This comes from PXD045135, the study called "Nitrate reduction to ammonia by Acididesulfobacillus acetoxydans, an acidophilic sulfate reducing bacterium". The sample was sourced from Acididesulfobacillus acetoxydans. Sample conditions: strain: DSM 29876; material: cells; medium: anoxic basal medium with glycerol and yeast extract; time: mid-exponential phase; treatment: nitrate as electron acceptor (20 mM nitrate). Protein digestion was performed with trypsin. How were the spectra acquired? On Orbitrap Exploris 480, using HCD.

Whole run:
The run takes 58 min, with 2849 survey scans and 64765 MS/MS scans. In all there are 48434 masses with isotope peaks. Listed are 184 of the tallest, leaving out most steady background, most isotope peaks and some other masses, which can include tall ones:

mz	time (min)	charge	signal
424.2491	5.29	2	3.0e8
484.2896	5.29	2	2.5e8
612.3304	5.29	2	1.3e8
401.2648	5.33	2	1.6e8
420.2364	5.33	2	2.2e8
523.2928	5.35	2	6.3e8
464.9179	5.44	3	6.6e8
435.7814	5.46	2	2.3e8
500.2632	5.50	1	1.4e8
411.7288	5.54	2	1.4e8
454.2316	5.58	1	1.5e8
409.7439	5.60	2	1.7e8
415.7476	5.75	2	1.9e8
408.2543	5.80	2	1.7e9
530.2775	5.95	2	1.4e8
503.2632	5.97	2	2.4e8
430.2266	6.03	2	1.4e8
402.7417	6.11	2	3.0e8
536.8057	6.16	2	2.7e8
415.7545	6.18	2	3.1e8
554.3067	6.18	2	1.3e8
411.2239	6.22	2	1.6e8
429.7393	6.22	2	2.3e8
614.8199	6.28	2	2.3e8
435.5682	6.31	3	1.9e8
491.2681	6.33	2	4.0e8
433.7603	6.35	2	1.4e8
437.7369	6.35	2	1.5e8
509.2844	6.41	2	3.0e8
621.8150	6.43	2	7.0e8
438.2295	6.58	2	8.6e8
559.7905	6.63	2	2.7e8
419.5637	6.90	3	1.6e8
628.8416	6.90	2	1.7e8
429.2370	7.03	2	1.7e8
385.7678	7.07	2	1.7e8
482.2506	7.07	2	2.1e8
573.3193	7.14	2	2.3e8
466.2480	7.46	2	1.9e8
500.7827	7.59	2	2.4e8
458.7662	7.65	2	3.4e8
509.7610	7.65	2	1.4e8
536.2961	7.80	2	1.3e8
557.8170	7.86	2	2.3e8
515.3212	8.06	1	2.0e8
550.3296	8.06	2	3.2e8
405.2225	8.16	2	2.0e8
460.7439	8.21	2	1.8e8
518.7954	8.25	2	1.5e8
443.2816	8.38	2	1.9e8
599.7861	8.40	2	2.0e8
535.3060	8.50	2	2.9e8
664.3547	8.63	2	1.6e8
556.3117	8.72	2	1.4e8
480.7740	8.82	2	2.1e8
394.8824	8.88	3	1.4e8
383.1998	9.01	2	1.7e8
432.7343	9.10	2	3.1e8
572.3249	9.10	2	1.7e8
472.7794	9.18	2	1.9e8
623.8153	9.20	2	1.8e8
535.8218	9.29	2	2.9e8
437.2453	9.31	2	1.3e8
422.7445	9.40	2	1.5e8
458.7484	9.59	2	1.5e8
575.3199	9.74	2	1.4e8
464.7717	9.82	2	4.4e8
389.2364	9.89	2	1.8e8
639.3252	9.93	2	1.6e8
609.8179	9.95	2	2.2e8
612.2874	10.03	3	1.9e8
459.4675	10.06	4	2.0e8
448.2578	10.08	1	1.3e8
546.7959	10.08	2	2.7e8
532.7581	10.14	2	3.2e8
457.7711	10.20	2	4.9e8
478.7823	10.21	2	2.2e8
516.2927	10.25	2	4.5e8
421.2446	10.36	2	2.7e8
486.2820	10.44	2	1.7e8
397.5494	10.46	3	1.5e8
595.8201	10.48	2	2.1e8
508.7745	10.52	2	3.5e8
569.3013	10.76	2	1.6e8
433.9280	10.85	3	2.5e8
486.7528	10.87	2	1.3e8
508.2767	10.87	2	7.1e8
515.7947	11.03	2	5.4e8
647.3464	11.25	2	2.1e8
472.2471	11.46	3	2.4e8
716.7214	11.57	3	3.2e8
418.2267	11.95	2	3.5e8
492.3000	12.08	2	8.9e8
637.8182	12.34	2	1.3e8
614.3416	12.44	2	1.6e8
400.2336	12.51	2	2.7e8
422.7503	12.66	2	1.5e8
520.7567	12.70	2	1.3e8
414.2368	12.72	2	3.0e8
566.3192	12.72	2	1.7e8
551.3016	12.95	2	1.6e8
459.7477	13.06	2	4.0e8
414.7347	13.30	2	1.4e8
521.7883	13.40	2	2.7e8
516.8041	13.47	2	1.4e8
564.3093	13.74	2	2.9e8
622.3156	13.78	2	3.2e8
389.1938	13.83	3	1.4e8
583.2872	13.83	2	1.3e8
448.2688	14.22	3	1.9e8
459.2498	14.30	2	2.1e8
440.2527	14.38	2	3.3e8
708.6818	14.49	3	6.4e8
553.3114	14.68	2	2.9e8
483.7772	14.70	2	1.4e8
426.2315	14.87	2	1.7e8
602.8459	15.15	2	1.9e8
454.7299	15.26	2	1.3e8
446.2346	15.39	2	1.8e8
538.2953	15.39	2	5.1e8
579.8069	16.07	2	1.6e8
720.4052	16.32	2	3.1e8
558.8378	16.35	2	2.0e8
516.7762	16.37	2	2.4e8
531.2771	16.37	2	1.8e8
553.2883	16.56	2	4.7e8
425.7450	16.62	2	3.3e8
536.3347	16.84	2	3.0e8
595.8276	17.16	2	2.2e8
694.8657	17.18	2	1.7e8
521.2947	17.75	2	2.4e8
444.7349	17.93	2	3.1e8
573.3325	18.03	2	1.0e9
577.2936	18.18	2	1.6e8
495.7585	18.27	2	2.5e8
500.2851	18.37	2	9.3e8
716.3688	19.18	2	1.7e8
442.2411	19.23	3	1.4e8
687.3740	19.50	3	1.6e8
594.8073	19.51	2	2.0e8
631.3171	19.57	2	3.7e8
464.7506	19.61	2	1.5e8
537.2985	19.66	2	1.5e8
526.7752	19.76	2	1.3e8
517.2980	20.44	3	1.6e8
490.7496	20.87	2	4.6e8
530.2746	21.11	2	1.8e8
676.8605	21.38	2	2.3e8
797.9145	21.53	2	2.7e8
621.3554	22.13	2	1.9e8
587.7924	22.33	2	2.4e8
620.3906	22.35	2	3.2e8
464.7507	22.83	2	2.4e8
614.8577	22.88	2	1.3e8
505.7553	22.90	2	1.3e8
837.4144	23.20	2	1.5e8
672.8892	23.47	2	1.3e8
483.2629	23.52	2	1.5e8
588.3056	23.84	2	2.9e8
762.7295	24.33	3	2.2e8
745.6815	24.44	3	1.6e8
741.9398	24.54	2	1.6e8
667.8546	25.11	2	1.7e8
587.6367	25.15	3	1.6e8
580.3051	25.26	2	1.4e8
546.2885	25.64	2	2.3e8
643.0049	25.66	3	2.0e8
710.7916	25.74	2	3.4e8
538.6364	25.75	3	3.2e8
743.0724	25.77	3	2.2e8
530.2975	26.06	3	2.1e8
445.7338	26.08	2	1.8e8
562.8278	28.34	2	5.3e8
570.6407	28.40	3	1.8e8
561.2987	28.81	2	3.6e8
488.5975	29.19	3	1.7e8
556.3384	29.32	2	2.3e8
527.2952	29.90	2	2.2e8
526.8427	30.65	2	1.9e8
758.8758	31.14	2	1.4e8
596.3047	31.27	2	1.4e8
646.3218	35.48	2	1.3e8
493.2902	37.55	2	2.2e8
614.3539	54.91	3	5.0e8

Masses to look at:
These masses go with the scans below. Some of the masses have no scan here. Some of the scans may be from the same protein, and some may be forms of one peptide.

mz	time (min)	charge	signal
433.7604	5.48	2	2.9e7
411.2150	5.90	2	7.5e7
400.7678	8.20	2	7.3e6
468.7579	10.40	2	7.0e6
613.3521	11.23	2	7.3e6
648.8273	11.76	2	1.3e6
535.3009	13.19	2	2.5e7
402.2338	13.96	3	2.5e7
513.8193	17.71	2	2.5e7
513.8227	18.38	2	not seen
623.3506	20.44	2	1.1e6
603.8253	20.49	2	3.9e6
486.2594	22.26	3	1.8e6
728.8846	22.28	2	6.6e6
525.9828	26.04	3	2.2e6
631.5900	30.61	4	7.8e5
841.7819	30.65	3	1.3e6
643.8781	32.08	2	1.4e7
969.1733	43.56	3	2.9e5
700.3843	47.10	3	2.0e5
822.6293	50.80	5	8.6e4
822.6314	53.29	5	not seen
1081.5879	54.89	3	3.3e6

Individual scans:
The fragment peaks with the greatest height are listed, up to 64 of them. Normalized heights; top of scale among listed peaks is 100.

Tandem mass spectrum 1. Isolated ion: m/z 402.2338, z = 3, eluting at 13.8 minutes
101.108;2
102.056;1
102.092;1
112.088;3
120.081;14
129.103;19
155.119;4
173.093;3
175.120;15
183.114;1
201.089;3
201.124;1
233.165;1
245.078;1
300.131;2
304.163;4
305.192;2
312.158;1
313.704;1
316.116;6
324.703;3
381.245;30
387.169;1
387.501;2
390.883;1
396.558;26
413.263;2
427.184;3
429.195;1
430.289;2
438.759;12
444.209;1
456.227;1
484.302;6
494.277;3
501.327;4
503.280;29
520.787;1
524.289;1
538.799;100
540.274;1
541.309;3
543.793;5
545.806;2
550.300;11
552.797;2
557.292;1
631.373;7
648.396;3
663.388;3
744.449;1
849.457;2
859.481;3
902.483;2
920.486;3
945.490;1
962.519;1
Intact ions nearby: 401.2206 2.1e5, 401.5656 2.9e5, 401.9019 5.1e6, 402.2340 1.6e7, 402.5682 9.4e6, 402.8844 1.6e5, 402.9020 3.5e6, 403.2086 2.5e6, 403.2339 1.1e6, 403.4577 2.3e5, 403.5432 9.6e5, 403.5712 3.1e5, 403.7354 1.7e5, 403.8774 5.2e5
Fragment assignments:
y1 +R	175.120
y3 +VR	430.289
y4 +A	501.327
y5 +F	648.396
y5^2+	324.703
y6^2+ +I	381.245
y7^2+ +D	438.759
y8^2+ +E	503.280
y9^2+ +A	538.799
b4	444.209
b5 +I	557.292
y3-NH3	413.263
y4-NH3	484.302
y5-NH3	631.373
y6-NH3	744.449
y7-NH3	859.481
y8-H2O^2+	494.277
b2-NH3	183.114
b3-NH3	312.158
b4-NH3	427.184
b5-NH3	540.274
a1	101.108
prec-NH3^3+	396.558
int(AE-CO)	173.093
int(AE)	201.089
int(ED)	245.078
int(AED)	316.116
immonium E	102.056
immonium R-NH3	112.088
immonium F	120.081
Suggested sequence: KAEDIFAVRR (secure)
Source protein: Pyruvate kinase (DEACI_2592, A0A8S0WZE6)

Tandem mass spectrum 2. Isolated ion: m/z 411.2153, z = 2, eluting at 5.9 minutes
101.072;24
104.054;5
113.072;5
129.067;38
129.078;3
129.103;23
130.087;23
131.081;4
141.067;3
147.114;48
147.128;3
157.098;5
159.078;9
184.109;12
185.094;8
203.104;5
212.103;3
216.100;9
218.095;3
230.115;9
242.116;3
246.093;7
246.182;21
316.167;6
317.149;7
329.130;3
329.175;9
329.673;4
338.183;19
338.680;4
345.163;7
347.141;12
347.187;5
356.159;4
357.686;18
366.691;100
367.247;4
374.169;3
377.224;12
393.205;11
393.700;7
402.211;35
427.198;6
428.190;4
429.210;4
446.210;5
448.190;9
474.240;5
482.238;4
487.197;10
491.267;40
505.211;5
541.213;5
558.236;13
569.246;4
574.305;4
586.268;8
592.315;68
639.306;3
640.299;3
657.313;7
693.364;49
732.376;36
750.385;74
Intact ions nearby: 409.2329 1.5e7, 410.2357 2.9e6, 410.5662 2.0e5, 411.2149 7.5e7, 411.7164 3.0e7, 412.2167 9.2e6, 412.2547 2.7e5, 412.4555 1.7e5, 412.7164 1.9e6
Fragment assignments:
y1 +K	147.114
y2 +V	246.182
y3 +M	377.224
y4 +N	491.267
y5 +T	592.315
y6 +T	693.364
y6^2+	347.187
y7 +G	750.385
b2 +AG	129.067
b3 +T	230.115
y1-H2O	129.103
y1-NH3	130.087
y4-NH3	474.240
y5-H2O	574.305
y6-H2O^2+	338.183
y7-H2O	732.376
y7-H2O^2+	366.691
b3-H2O	212.103
b5-H2O	427.198
b6-H2O	558.236
a2	101.072
prec-H2O^2+	402.211
int(GT-CO)	131.081
int(GT-H2O)	141.067
int(GT)	159.078
int(TT-H2O)	185.094
int(TT)	203.104
int(TN)	216.100
int(NM-CO)	218.095
int(NM)	246.093
int(TTN)	317.149
int(TNM-H2O)	329.130
int(NMV)	345.163
int(TNM)	347.141
int(GTTN)	374.169
int(TNMV)	446.210
int(TTNM)	448.190
immonium M	104.054
Suggested sequence: AGTTNMVK (secure)
Source protein: Pyruvate kinase (DEACI_2592, A0A8S0WZE6)

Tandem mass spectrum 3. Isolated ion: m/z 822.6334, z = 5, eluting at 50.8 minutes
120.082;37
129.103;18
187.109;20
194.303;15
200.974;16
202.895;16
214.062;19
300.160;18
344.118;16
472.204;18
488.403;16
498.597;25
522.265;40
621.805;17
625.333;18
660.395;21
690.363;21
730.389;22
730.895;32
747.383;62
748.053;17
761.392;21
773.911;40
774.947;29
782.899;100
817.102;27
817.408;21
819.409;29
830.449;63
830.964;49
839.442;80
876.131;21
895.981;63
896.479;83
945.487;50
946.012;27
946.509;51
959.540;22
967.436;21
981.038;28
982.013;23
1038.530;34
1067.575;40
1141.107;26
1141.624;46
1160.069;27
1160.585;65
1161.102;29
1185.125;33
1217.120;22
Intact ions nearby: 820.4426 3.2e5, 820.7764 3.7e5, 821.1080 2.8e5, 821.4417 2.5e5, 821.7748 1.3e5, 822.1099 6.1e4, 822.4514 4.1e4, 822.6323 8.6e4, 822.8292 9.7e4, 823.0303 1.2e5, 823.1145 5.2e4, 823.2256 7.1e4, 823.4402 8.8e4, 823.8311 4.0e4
Fragment assignments:
y14^2+	730.389
y15^2+ +S	773.911
y16^2+ +L	830.449
y18^2+ +VM	945.487
y19^2+ +A	981.038
y20^2+ +D	1038.530
b13^2+	690.363
b14^2+ +N	747.383
b14^3+	498.597
b15^2+ +A	782.899
b15^3+	522.265
b16^2+ +I	839.442
b17^2+ +L	895.981
b19^2+ +DG	982.013
b23^2+	1160.069
b24^3+ +M	817.408
b24-NH3^2+	1217.120
immonium F	120.082
y14^2+ isotope	730.895
b17^2+ isotope	896.479
Suggested sequence: QPRPTRAEASDVANAILDGADAVMLSGETAAGRFPVEAVR (probable)
Source protein: Pyruvate kinase (DEACI_2592, A0A8S0WZE6)

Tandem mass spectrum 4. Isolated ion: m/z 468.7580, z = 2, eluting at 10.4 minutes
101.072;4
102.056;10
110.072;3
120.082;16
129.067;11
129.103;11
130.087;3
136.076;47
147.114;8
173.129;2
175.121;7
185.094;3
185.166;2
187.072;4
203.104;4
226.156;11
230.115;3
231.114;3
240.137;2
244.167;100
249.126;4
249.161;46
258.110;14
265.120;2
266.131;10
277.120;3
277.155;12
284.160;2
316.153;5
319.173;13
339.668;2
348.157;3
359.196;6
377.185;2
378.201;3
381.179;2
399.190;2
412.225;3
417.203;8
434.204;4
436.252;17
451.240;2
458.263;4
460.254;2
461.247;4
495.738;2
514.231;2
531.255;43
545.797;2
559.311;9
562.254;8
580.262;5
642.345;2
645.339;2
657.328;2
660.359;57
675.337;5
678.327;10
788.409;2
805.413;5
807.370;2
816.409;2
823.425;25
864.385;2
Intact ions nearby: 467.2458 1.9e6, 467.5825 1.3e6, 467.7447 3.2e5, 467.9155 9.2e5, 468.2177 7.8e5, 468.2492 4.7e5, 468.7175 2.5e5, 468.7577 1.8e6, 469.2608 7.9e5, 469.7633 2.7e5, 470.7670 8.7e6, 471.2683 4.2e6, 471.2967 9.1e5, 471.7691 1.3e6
Fragment assignments:
y1 +K	147.114
y2 +P	244.167
y3 +D	359.196
y4 +V	458.263
y5 +T	559.311
y6 +T	660.359
y7 +Y	823.425
b2 +IY	277.155
b3 +T	378.201
y1-H2O	129.103
y1-NH3	130.087
y2-H2O	226.156
y6-H2O	642.345
y7-H2O	805.413
b4-H2O	461.247
b6-H2O	675.337
a2	249.161
int(TT-H2O)	185.094
int(TT)	203.104
int(YT)	265.120
int(TVD)	316.153
int(TTVD)	417.203
immonium Y	136.076
Suggested sequence: IYTTVDPK (secure)
Source protein: Penicillin-binding protein 1A (DEACI_2858, A0A8S0Y3L3)
Probably mixed in: AGEFPDGSR [z=2] - b2 129.067, y1 175.121, b3 258.110, y3 319.173, y4 434.204, y5 531.255, y6 678.327, y7 807.370, y8 864.385

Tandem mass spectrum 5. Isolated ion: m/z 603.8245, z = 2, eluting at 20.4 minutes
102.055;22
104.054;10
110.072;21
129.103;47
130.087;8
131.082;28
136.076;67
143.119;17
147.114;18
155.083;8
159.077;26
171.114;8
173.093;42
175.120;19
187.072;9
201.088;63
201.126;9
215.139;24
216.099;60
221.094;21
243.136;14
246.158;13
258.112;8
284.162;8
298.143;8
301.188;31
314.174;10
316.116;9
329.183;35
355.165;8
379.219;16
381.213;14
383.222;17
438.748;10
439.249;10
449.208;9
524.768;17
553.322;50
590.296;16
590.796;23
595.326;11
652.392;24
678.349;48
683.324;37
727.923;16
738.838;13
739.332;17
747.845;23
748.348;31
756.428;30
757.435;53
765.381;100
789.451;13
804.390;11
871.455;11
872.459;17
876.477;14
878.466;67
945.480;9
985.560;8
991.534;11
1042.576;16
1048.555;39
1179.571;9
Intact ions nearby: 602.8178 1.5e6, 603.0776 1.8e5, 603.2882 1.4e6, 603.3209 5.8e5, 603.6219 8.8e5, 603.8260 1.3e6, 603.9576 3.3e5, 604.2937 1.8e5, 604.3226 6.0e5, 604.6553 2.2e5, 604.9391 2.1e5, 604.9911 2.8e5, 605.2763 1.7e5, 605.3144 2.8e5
Fragment assignments:
y1 +K	147.114
y3 +YA	381.213
y6 +PAE	678.349
y7 +S	765.381
y8 +I	878.466
b2 +SA	159.077
b3 +G	216.099
b4 +L	329.183
y1-H2O	129.103
y1-NH3	130.087
y2-NH3	201.126
y7-NH3	748.348
a2	131.082
a4	301.188
int(PAE)	298.143
immonium E	102.055
immonium Y	136.076
Suggested sequence: SAGLISPAEYAK (secure)
Source protein: Penicillin-binding protein 1A (DEACI_2858, A0A8S0Y3L3)
Probably mixed in: AEIEGEMGDSHVGLHAR [z=3] - y1 175.120, b2 201.088, y2 246.158, b3 314.174, y5 553.322, y6 652.392, y7 789.451, y11 1179.571

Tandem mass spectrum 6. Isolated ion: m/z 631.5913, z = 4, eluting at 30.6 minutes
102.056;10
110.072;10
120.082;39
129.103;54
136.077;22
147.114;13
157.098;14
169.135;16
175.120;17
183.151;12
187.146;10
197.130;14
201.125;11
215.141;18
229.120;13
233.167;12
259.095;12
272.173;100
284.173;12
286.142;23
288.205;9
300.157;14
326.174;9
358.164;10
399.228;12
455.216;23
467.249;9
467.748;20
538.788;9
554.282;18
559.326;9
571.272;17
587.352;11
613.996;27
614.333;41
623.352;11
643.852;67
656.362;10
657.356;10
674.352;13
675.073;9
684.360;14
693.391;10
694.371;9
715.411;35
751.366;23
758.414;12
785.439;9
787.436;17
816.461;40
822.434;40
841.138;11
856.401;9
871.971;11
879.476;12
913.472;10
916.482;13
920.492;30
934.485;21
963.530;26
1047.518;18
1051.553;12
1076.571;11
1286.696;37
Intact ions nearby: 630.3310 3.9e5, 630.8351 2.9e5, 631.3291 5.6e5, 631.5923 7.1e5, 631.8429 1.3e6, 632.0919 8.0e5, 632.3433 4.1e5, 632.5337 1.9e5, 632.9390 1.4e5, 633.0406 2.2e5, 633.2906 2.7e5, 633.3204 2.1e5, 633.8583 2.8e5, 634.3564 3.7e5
Fragment assignments:
y1 +K	147.114
y2 +H	284.173
y6	785.439
y8 +YQ	1076.571
y8^2+	538.788
y10 +PL	1286.696
y10^2+	643.852
y11^2+ +V	693.391
y13^2+ +EE	822.434
y14^2+ +V	871.971
y15^2+ +P	920.492
y15^3+	613.996
b3 +GDL	286.142
b6 +GVE	571.272
b7 +I	684.360
y1-H2O	129.103
a7	656.362
int(PVE)	326.174
int(VEE)	358.164
int(LGVE)	399.228
int(PVEE)	455.216
int(PVEEV)	554.282
immonium E	102.056
immonium H	110.072
immonium Y	136.077
y15^3+ isotope	614.333
Suggested sequence: GDLGVEIPVEEVPLYQKEMIHK (secure)
Source protein: Pyruvate kinase (DEACI_2592, A0A8S0WZE6)

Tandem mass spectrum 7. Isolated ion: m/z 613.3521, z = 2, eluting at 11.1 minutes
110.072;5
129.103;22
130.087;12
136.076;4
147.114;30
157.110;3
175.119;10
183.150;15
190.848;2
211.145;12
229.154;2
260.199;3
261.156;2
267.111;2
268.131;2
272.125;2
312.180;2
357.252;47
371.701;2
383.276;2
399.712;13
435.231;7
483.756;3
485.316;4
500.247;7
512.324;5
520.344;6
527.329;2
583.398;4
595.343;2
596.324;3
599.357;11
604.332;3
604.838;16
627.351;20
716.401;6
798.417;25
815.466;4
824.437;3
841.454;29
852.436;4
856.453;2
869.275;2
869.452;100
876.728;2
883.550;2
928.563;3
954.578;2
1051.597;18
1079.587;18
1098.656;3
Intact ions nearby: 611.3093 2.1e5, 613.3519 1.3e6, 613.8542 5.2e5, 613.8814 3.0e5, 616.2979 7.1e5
Fragment assignments:
y1 +K	147.114
y2 +I	260.199
y3 +P	357.252
y5 +GA	485.316
y6 +N	599.357
b3 +RIL	383.276
b4 +E	512.324
b5 +D	627.351
b7 +NG	798.417
b7^2+	399.712
b8 +A	869.452
b8^2+	435.231
b9^2+ +P	483.756
b10 +I	1079.587
y1-H2O	129.103
y1-NH3	130.087
y10-H2O	1051.597
b8-NH3	852.436
a8	841.454
prec-NH3^2+	604.838
int(PI-CO)	183.150
int(PI)	211.145
Suggested sequence: RILEDNGAPIK (secure)
Source protein: Pyruvate kinase (DEACI_2592, A0A8S0WZE6)

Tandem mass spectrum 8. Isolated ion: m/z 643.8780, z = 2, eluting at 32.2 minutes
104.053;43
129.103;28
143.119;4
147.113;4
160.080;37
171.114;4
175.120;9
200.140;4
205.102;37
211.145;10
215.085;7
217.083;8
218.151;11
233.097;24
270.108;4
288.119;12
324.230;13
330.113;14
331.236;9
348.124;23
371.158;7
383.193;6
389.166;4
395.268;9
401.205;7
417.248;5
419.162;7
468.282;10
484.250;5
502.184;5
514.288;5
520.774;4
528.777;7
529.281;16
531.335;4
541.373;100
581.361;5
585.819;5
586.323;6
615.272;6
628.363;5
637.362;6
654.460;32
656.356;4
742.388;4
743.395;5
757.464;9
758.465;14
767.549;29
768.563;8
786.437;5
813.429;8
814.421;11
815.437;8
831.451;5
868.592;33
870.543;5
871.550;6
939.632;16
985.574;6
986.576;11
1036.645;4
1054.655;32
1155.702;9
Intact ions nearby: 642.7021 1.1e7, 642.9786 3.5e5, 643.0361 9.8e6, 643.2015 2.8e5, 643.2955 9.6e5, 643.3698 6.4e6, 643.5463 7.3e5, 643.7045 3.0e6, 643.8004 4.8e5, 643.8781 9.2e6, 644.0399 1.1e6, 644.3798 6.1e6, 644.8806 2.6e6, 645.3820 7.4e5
Fragment assignments:
y1 +K	147.113
y2 +A	218.151
y3 +I	331.236
y5 +PL	541.373
y6 +I	654.460
y7 +L	767.549
y8 +T	868.592
y9 +A	939.632
y10 +D	1054.655
y11 +T	1155.702
b2 +MT	233.097
b3 +D	348.124
b4 +A	419.162
y1-H2O	129.103
y2-H2O	200.140
y10-H2O	1036.645
b2-H2O	215.085
b3-H2O	330.113
a2	205.102
int(IP)	211.145
int(TD)	217.083
int(TDA-H2O)	270.108
int(TDA)	288.119
int(LIP)	324.230
int(TDAT)	389.166
int(PLIA)	395.268
int(DATL)	401.205
immonium M	104.053
Suggested sequence: MTDATLIPLIAK (secure)
Source protein: Pyruvate kinase (DEACI_2592, A0A8S0WZE6)
Probably mixed in: AAIRNESAKDLLNLLER [z=3] - y1 175.120, y3 417.248, b7 742.388, y6 757.464, b8 813.429, y7 870.543, y8 985.574

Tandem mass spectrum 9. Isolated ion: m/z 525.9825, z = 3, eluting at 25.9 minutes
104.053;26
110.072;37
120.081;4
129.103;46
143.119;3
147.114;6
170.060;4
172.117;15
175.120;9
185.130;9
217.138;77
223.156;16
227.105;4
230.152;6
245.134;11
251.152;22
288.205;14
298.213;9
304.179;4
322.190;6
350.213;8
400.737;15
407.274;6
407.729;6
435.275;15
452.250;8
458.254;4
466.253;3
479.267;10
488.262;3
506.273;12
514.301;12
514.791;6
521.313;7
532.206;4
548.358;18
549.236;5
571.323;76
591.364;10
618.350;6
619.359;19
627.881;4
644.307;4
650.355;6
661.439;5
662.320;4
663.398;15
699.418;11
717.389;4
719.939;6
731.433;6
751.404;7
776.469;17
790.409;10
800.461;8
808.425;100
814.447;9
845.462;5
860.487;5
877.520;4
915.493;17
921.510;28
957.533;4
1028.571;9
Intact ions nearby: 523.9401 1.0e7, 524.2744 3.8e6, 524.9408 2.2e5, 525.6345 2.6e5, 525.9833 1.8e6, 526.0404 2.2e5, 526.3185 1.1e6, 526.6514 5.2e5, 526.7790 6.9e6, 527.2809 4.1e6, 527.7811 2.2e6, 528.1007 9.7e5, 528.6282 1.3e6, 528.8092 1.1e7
Fragment assignments:
y1 +R	175.120
y2 +I	288.205
y4 +PE	514.301
y5 +G	571.323
y6 +K	699.418
y6^2+	350.213
y7 +T	800.461
y7^2+	400.737
y8 +D	915.493
y8^2+	458.254
y9 +L	1028.571
y9^2+	514.791
y11^2+ +LI	627.881
y12^2+ +A	663.398
y13^2+ +L	719.939
b2 +HL	251.152
b3 +A	322.190
b4 +L	435.275
b5 +I	548.358
b6 +L	661.439
b7 +D	776.469
b8 +T	877.520
y11-NH3^2+	619.359
b3-H2O	304.179
a2	223.156
int(LA)	185.130
int(PE)	227.105
int(TK)	230.152
int(LAL)	298.213
immonium H	110.072
Suggested sequence: HLALILDTKGPEIR (secure)
Source protein: Pyruvate kinase (DEACI_2592, A0A8S0WZE6)
Probably mixed in: MLGTENFLK [z=2] - y1 147.114, b2 245.134, y4 521.313, y5 650.355, y6 751.404, y7 808.425, y8 921.510

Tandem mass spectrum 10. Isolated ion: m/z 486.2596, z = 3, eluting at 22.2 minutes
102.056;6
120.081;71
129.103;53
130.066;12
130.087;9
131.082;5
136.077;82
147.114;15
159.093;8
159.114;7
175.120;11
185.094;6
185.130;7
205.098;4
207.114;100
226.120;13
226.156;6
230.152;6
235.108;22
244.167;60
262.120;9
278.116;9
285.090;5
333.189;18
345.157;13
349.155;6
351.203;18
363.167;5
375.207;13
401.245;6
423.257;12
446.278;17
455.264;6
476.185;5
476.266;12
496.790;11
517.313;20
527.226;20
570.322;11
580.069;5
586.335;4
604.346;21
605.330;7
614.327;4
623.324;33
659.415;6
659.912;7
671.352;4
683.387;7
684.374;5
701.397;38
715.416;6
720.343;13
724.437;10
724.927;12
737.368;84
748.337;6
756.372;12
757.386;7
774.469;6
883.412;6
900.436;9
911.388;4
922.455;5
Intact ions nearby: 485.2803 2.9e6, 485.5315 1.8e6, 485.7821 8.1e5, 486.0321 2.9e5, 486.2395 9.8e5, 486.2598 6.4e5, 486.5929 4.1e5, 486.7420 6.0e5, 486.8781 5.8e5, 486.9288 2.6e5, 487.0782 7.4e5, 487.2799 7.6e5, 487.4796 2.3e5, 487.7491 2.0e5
Fragment assignments:
y1 +R	175.120
y3 +TG	333.189
y4 +L	446.278
y5 +A	517.313
y6 +S	604.346
y7 +P	701.397
y7^2+	351.203
b2 +KT	230.152
b4 +PQ	455.264
b6 +WD	756.372
y6-H2O	586.335
y7-H2O	683.387
y7-NH3	684.374
b8-H2O	922.455
int(PQWD)	527.226
immonium W	159.093
Suggested sequence: KTPQWDPSALTGR (secure)
Source protein: Penicillin-binding protein 1A (DEACI_2858, A0A8S0Y3L3)

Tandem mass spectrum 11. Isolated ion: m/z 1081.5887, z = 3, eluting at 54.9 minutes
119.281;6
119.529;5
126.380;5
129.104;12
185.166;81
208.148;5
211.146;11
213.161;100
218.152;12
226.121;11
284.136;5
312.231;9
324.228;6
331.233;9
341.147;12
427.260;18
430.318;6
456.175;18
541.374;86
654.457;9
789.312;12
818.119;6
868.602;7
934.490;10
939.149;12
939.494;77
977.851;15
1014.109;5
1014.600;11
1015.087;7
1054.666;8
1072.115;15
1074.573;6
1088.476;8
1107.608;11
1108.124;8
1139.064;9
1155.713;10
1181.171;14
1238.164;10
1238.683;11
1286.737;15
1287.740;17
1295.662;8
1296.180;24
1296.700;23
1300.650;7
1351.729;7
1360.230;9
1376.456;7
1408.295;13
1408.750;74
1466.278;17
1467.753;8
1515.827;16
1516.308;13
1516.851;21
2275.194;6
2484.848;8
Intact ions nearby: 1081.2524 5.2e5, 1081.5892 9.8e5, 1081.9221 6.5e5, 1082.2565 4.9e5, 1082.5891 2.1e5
Fragment assignments: none made
Suggested sequence: none found

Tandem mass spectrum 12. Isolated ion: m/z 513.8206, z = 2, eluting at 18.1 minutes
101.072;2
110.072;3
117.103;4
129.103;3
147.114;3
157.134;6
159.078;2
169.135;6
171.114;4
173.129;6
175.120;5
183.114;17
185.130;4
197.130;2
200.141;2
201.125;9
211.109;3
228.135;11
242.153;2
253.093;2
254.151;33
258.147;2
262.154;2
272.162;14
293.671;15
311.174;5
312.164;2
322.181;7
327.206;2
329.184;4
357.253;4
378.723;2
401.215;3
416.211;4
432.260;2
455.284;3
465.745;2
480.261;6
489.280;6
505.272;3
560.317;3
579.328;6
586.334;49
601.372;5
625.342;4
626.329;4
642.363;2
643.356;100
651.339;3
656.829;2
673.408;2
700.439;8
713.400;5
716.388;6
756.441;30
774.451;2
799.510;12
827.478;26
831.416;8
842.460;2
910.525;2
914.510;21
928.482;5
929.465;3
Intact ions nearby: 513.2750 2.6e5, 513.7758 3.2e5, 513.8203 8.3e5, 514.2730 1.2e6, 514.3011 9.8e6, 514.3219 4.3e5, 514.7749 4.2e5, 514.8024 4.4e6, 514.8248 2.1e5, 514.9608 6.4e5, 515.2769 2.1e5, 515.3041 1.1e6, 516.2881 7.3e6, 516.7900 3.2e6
Fragment assignments:
y1 +K	147.114
y6	601.372
y7 +V	700.439
y8 +V	799.510
b2 +VQ	228.135
b3 +V	327.206
y1-H2O	129.103
y2-NH3	201.125
b2-NH3	211.109
b6-H2O	579.328
a2	200.141
immonium Q	101.072
Suggested sequence: VQVVGNVLAK (probable)
Source protein: Pyruvate kinase (DEACI_2592, A0A8S0WZE6)
Probably mixed in: LSALGPGGLSR [z=2] - y1 175.120, y2 262.154, b3 272.162, y4 432.260, y5 489.280, y6 586.334, y7 643.356, y8 756.441, y9 827.478, y10 914.510

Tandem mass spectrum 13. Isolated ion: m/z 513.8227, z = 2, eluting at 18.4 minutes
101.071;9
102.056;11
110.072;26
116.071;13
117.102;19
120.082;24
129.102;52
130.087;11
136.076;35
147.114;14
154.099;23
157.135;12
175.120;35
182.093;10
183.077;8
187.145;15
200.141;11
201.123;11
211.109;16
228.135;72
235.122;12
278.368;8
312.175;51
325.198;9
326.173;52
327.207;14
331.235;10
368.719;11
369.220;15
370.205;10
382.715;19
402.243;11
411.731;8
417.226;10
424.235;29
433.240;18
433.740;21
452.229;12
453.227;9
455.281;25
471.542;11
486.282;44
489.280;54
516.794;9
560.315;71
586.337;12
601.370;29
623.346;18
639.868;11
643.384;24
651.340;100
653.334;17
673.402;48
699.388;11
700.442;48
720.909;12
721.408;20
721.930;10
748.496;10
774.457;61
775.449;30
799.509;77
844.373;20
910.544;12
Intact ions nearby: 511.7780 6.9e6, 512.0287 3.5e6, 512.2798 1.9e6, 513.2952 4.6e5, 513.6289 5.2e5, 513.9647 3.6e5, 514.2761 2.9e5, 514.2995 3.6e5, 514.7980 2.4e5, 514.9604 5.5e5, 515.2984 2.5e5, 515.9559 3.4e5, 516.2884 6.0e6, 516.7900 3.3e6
Same precursor as scan 12 and at about the same time. The peaks in common include scan 12's b2, b3, y1, y6, y7 and y8.
Fragment assignments:
y1 +K	147.114
y3 +LA	331.235
y6 +GNV	601.370
y7 +V	700.442
y8 +V	799.509
b2 +VQ	228.135
b3 +V	327.207
y1-H2O	129.102
y1-NH3	130.087
y2-NH3	201.123
y9-NH3	910.544
b2-NH3	211.109
a2	200.141
immonium Q	101.071
Suggested sequence: VQVVGNVLAK (secure)
Source protein: Pyruvate kinase (DEACI_2592, A0A8S0WZE6)

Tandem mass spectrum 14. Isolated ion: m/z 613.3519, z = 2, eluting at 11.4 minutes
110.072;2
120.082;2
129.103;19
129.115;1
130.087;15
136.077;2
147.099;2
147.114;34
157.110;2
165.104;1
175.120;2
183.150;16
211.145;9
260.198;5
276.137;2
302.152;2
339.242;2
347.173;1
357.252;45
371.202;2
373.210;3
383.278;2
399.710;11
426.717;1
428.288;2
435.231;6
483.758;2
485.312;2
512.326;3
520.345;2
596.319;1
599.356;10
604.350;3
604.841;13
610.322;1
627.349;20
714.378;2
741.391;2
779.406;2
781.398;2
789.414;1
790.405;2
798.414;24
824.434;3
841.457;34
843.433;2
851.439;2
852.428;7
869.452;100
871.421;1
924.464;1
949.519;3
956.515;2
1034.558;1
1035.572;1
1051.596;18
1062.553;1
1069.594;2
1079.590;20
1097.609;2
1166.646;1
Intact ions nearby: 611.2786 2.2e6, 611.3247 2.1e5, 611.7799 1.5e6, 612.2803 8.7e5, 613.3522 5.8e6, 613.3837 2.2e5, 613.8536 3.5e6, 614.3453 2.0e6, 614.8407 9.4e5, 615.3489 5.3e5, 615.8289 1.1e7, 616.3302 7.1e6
Same precursor as scan 7 and at about the same time. The peaks in common include scan 7's b8^2+, b9^2+, b10, y1, y2, y3, y5 and y6.
Fragment assignments:
y1 +K	147.114
y2 +I	260.198
y3 +P	357.252
y4 +A	428.288
y5 +G	485.312
y6 +N	599.356
y7 +D	714.378
y8 +E	843.433
y9 +L	956.515
y10 +I	1069.594
b3 +RIL	383.278
b4 +E	512.326
b5 +D	627.349
b6 +N	741.391
b6^2+	371.202
b7 +G	798.414
b7^2+	399.710
b8 +A	869.452
b8^2+	435.231
b9^2+ +P	483.758
b10 +I	1079.590
y1-H2O	129.103
y1-NH3	130.087
y3-H2O	339.242
y10-H2O	1051.596
b5-NH3	610.322
b7-NH3	781.398
b8-H2O	851.439
b8-NH3	852.428
b8-NH3^2+	426.717
b10-NH3	1062.553
a1	129.115
a8	841.457
prec-H2O^2+	604.350
prec-NH3^2+	604.841
int(PI-CO)	183.150
int(PI)	211.145
Suggested sequence: RILEDNGAPIK (secure)
Source protein: Pyruvate kinase (DEACI_2592, A0A8S0WZE6)

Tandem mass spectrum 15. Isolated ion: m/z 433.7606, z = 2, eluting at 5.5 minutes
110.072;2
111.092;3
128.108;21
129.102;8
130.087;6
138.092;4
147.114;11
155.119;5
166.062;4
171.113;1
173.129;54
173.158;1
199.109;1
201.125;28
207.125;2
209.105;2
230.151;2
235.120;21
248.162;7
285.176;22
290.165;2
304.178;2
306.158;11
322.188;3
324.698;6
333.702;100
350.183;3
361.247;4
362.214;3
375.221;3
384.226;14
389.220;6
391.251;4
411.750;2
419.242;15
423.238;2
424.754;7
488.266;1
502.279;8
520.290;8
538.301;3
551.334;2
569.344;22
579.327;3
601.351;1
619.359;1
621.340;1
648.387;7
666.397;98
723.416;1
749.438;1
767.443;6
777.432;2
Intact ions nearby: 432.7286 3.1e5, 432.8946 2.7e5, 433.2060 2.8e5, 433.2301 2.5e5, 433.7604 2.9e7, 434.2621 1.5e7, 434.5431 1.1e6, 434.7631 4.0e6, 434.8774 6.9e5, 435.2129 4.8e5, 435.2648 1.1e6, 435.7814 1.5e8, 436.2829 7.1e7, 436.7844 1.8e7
Fragment assignments:
y1 +K	147.114
y2 +T	248.162
y3 +I	361.247
y5 +HA	569.344
y5^2+	285.176
y6 +P	666.397
y6^2+	333.702
y7 +T	767.443
y7^2+	384.226
b2 +VT	201.125
b6	619.359
y1-H2O	129.102
y1-NH3	130.087
y2-H2O	230.151
y5-H2O	551.334
y6-H2O	648.387
y6-H2O^2+	324.698
y7-H2O	749.438
y7-H2O^2+	375.221
b5-H2O	488.266
b6-H2O	601.351
a2	173.129
prec-H2O^2+	424.754
int(TP-CO)	171.113
int(TP)	199.109
int(PH-CO)	207.125
int(HA)	209.105
int(PH)	235.120
int(PHA)	306.158
int(HAI)	322.188
int(PHAI)	419.242
int(HAIT)	423.238
int(PHAIT)	520.290
immonium H	110.072
Suggested sequence: VTPHAITK (secure)
Source protein: Penicillin-binding protein 1A (DEACI_2858, A0A8S0Y3L3)

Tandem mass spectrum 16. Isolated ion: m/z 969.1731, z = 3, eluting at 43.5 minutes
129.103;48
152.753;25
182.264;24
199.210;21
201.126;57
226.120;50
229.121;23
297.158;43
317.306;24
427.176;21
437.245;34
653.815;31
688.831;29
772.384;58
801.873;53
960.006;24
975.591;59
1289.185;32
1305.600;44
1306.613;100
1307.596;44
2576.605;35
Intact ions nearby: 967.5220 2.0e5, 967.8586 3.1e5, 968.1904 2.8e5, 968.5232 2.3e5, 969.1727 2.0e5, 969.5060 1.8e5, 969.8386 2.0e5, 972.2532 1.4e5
Fragment assignments:
y6	772.384
y11	1305.600
y12^2+ +A	688.831
b2 +DL	229.121
y1-H2O	129.103
a2	201.126
int(PQA)	297.158
Suggested sequence: DLTPPEIALLAGLPQAPSAYDPYMHPK (uncertain)
Source protein: Penicillin-binding protein 1A (DEACI_2858, A0A8S0Y3L3), if the peptide is right

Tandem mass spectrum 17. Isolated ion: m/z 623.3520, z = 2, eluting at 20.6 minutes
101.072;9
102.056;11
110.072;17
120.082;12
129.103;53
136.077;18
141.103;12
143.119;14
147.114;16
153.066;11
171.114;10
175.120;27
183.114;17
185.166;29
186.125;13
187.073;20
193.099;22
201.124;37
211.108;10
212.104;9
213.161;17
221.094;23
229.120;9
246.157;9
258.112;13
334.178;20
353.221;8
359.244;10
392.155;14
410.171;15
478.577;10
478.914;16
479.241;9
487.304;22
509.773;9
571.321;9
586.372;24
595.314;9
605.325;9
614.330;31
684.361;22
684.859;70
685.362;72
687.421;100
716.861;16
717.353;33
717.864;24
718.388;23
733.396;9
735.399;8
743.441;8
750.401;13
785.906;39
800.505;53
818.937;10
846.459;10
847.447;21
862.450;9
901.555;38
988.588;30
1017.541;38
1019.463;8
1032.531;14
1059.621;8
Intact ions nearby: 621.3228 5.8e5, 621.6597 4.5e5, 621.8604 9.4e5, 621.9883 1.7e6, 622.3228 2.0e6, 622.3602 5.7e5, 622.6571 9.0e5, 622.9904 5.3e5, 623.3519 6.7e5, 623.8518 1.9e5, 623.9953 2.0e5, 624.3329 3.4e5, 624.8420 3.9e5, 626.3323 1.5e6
Fragment assignments:
y1 +R	175.120
y2 +A	246.157
y3 +L	359.244
y4 +Q	487.304
y5 +V	586.372
y6 +T	687.421
y7 +I	800.505
y8 +T	901.555
y9 +S	988.588
y10 +A	1059.621
b2 +EG	187.073
b3 +A	258.112
a1	102.056
immonium Q	101.072
Suggested sequence: EGASTITVQLAR (probable)
Source protein: Penicillin-binding protein 1A (DEACI_2858, A0A8S0Y3L3)

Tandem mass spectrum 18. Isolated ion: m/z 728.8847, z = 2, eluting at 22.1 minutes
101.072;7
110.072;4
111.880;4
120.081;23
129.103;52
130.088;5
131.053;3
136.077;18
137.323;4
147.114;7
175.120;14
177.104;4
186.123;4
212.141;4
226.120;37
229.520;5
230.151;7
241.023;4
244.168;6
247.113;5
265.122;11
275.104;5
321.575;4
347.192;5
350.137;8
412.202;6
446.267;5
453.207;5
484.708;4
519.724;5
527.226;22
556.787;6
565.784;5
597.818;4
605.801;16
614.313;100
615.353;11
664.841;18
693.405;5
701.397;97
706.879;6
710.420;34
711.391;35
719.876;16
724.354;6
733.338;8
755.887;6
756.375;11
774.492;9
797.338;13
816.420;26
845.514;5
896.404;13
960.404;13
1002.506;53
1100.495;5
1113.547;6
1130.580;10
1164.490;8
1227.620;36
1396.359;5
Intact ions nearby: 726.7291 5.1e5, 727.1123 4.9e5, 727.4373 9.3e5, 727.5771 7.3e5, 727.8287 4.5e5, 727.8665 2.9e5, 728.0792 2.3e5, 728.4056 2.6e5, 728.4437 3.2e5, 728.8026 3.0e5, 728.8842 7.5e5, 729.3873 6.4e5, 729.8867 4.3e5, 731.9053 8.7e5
Same neutral mass as scan 10, in a different charge state and at about the same time. Shared peaks include that scan's b2, b6, y1, y4 and y7.
Fragment assignments:
y1 +R	175.120
y4 +LTG	446.267
y7 +PSA	701.397
y8 +D	816.420
y9 +W	1002.506
y10 +Q	1130.580
y10^2+	565.784
y11 +P	1227.620
y11^2+	614.313
y12^2+ +T	664.841
b2 +KT	230.151
b6	756.375
y10-NH3	1113.547
y10-H2O^2+	556.787
y11-NH3^2+	605.801
b2-H2O	212.141
prec-H2O^2+	719.876
int(PQ)	226.120
int(PQW)	412.202
int(PQWD)	527.226
immonium Q	101.072
Suggested sequence: KTPQWDPSALTGR (secure)
Source protein: Penicillin-binding protein 1A (DEACI_2858, A0A8S0Y3L3)

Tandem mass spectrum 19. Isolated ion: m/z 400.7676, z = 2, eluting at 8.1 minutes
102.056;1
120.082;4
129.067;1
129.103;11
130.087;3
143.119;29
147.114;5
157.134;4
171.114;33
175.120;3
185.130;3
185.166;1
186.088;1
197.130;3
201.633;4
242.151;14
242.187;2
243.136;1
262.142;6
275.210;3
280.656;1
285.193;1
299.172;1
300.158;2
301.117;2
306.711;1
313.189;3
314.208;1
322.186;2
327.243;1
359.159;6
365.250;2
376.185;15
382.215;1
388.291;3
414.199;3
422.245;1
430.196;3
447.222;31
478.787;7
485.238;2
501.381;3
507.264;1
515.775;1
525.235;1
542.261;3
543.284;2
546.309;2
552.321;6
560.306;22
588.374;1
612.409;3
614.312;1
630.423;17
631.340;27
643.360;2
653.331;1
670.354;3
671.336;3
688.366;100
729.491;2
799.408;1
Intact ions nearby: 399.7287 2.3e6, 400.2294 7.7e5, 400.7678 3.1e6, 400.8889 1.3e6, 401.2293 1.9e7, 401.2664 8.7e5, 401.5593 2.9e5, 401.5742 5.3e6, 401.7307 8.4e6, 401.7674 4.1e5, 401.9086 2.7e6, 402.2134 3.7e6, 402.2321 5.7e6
Fragment assignments:
y1 +K	147.114
y2 +K	275.210
y3 +L	388.291
y4 +I	501.381
y5 +E	630.423
y6 +V	729.491
y6^2+	365.250
b2 +AV	171.114
b3 +E	300.158
y1-H2O	129.103
y1-NH3	130.087
y5-H2O	612.409
y5-H2O^2+	306.711
a2	143.119
immonium E	102.056
Suggested sequence: AVEILKK (secure)
Source protein: NTF2-like domain protein (DEACI_1156, A0A8S0WF13)
Probably mixed in: LGALANDK [z=2] - b3 242.151, y2 262.142, y3 376.185, y4 447.222, y5 560.306, y7 688.366

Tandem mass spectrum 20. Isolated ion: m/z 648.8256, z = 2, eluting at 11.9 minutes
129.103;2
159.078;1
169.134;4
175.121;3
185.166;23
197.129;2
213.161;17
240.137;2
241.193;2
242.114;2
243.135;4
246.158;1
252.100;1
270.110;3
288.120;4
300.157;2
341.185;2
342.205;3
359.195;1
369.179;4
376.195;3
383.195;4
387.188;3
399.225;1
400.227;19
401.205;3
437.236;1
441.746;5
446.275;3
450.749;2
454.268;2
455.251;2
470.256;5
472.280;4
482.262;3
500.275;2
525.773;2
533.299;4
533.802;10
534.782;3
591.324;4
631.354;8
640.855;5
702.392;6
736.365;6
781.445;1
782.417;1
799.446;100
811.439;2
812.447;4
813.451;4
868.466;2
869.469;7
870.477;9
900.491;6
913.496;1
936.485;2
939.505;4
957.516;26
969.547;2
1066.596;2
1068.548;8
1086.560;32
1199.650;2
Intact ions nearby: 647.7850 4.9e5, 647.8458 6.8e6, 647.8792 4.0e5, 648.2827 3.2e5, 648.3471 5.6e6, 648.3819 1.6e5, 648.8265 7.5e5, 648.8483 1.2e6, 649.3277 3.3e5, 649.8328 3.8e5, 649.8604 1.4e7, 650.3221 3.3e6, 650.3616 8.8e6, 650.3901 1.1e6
Fragment assignments:
y7	736.365
y9 +SL	936.485
b2 +TG	159.078
y1-H2O	129.103
b3-H2O	242.114
Suggested sequence: TGTTSLPASYGNK (probable)
Source protein: Penicillin-binding protein 1A (DEACI_2858, A0A8S0Y3L3)

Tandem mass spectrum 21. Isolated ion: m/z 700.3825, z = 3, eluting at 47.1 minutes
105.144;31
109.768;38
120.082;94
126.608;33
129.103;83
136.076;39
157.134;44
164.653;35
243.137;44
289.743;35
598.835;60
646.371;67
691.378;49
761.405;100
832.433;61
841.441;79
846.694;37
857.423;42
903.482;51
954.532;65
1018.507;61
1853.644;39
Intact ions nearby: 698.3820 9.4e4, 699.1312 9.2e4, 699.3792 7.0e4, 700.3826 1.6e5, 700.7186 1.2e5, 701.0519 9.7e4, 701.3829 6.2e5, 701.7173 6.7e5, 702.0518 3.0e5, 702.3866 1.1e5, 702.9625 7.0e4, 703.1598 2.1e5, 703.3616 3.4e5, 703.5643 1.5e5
Fragment assignments:
y6	646.371
y7 +D	761.405
y8 +A	832.433
y9 +A	903.482
b8	841.441
b9 +I	954.532
b11^2+ +LE	598.835
int(LE)	243.137
Suggested sequence: EGIKNLDAILEAADGLMVAR (probable)
Source protein: Pyruvate kinase (DEACI_2592, A0A8S0WZE6)

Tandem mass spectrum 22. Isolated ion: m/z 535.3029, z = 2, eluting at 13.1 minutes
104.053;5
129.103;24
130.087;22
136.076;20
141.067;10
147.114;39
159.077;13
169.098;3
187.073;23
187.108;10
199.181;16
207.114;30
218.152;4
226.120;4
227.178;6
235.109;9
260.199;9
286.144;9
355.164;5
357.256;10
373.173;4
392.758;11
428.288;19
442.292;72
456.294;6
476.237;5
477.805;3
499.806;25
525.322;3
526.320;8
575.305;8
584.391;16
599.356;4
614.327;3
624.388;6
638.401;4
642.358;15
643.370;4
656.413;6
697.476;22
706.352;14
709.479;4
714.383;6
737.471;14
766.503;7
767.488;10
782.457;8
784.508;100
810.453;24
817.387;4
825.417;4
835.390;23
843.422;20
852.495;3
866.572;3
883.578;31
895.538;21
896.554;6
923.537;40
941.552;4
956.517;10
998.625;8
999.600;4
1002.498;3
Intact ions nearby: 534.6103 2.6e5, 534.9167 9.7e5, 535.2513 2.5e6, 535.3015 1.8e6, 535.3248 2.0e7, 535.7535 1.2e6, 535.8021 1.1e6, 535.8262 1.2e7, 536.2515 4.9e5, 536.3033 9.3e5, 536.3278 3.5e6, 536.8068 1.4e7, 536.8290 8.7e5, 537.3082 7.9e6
Compared with scan 14, the neutral mass is about 156.10 Da lighter. Recurring here: scan 14's y1, y2, y3, y4, y6, y7, y8 and y9. Moved by the same mass: scan 14's b3 to 227.178 (b2 here).
Fragment assignments:
y1 +K	147.114
y2 +I	260.199
y3 +P	357.256
y4 +A	428.288
y6 +NG	599.356
y7 +D	714.383
y8 +E	843.422
y9 +L	956.517
b2 +IL	227.178
y1-H2O	129.103
y1-NH3	130.087
y8-H2O	825.417
a2	199.181
Suggested sequence: ILEDNGAPIK (secure)
Source protein: Pyruvate kinase (DEACI_2592, A0A8S0WZE6)
Probably mixed in: ADVSLRPALK [z=2] - b2 187.073, b3 286.144, b4 373.173, y5 584.391, b6 642.358, y6 697.476, y7 784.508, b8 810.453, y8 883.578, b9 923.537

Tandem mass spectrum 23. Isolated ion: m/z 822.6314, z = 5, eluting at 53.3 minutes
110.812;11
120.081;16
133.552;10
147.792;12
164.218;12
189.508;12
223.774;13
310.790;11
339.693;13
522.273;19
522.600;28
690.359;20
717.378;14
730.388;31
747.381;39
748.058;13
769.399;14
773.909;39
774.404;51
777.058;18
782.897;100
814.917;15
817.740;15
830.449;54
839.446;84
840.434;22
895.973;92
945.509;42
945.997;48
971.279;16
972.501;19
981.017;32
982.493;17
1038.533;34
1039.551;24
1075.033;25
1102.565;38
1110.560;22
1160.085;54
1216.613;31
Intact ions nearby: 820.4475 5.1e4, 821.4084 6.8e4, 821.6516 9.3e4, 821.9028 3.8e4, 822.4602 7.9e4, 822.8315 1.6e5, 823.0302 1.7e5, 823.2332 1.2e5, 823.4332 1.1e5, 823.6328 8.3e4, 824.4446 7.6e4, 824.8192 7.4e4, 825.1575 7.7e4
The same precursor as scan 3, but 2 min later. Recurring here: scan 3's b17^2+, b23^2+, y14^2+, y15^2+, y16^2+, y18^2+, y19^2+ and y20^2+.
Fragment assignments:
y14^2+	730.388
y15^2+ +S	773.909
y16^2+ +L	830.449
y18^2+ +VM	945.509
y19^2+ +A	981.017
y20^2+ +D	1038.533
y22^2+ +GA	1102.565
y24^2+ +LD	1216.613
b13^2+	690.359
b14^2+ +N	747.381
b15^2+ +A	782.897
b15^3+	522.273
b16^2+ +I	839.446
b17^2+ +L	895.973
b21^2+	1075.033
b22^2+ +A	1110.560
b23^2+ +V	1160.085
y19-NH3^2+	972.501
immonium F	120.081
y15^2+ isotope	774.404
Suggested sequence: QPRPTRAEASDVANAILDGADAVMLSGETAAGRFPVEAVR (probable)
Source protein: Pyruvate kinase (DEACI_2592, A0A8S0WZE6)

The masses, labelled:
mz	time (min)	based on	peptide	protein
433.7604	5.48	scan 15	VTPHAITK	Penicillin-binding protein 1A (A0A8S0Y3L3)
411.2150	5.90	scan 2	AGTTNMVK	Pyruvate kinase (A0A8S0WZE6)
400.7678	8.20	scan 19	AVEILKK	NTF2-like domain protein (A0A8S0WF13)
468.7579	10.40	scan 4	IYTTVDPK	Penicillin-binding protein 1A (A0A8S0Y3L3)
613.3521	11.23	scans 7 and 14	RILEDNGAPIK	Pyruvate kinase (A0A8S0WZE6)
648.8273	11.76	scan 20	TGTTSLPASYGNK	Penicillin-binding protein 1A (A0A8S0Y3L3)
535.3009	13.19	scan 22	ILEDNGAPIK	Pyruvate kinase (A0A8S0WZE6)
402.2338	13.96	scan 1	KAEDIFAVRR	Pyruvate kinase (A0A8S0WZE6)
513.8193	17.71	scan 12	VQVVGNVLAK	Pyruvate kinase (A0A8S0WZE6)
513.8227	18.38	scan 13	VQVVGNVLAK	Pyruvate kinase (A0A8S0WZE6)
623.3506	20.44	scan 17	EGASTITVQLAR	Penicillin-binding protein 1A (A0A8S0Y3L3)
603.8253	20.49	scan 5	SAGLISPAEYAK	Penicillin-binding protein 1A (A0A8S0Y3L3)
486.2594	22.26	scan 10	KTPQWDPSALTGR	Penicillin-binding protein 1A (A0A8S0Y3L3)
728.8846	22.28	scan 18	KTPQWDPSALTGR	Penicillin-binding protein 1A (A0A8S0Y3L3)
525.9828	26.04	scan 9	HLALILDTKGPEIR	Pyruvate kinase (A0A8S0WZE6)
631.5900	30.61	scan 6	GDLGVEIPVEEVPLYQKEMIHK	Pyruvate kinase (A0A8S0WZE6)
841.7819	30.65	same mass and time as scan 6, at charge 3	GDLGVEIPVEEVPLYQKEMIHK	Pyruvate kinase (A0A8S0WZE6)
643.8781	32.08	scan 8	MTDATLIPLIAK	Pyruvate kinase (A0A8S0WZE6)
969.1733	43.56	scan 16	DLTPPEIALLAGLPQAPSAYDPYMHPK (uncertain)	Penicillin-binding protein 1A (A0A8S0Y3L3), if the peptide is right
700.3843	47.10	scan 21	EGIKNLDAILEAADGLMVAR	Pyruvate kinase (A0A8S0WZE6)
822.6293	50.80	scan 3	QPRPTRAEASDVANAILDGADAVMLSGETAAGRFPVEAVR	Pyruvate kinase (A0A8S0WZE6)
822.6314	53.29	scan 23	QPRPTRAEASDVANAILDGADAVMLSGETAAGRFPVEAVR	Pyruvate kinase (A0A8S0WZE6)
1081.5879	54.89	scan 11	unknown	-

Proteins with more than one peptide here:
- Scans 1, 2, 3, 6, 7, 8, 9, 12, 13, 14, 21, 22 and 23: 10 peptides of Pyruvate kinase (DEACI_2592, A0A8S0WZE6). These scans cover residues 60-73, 195-214, 223-264, 285-324, 456-473 and 506-517 of its 577 residues.
- Scans 4, 5, 10, 15, 17, 18 and 20: 6 peptides of Penicillin-binding protein 1A (DEACI_2858, A0A8S0Y3L3). These scans cover residues 47-59, 131-142, 248-259, 319-326, 517-524 and 579-591 of its 887 residues. Scan 16 may belong here too.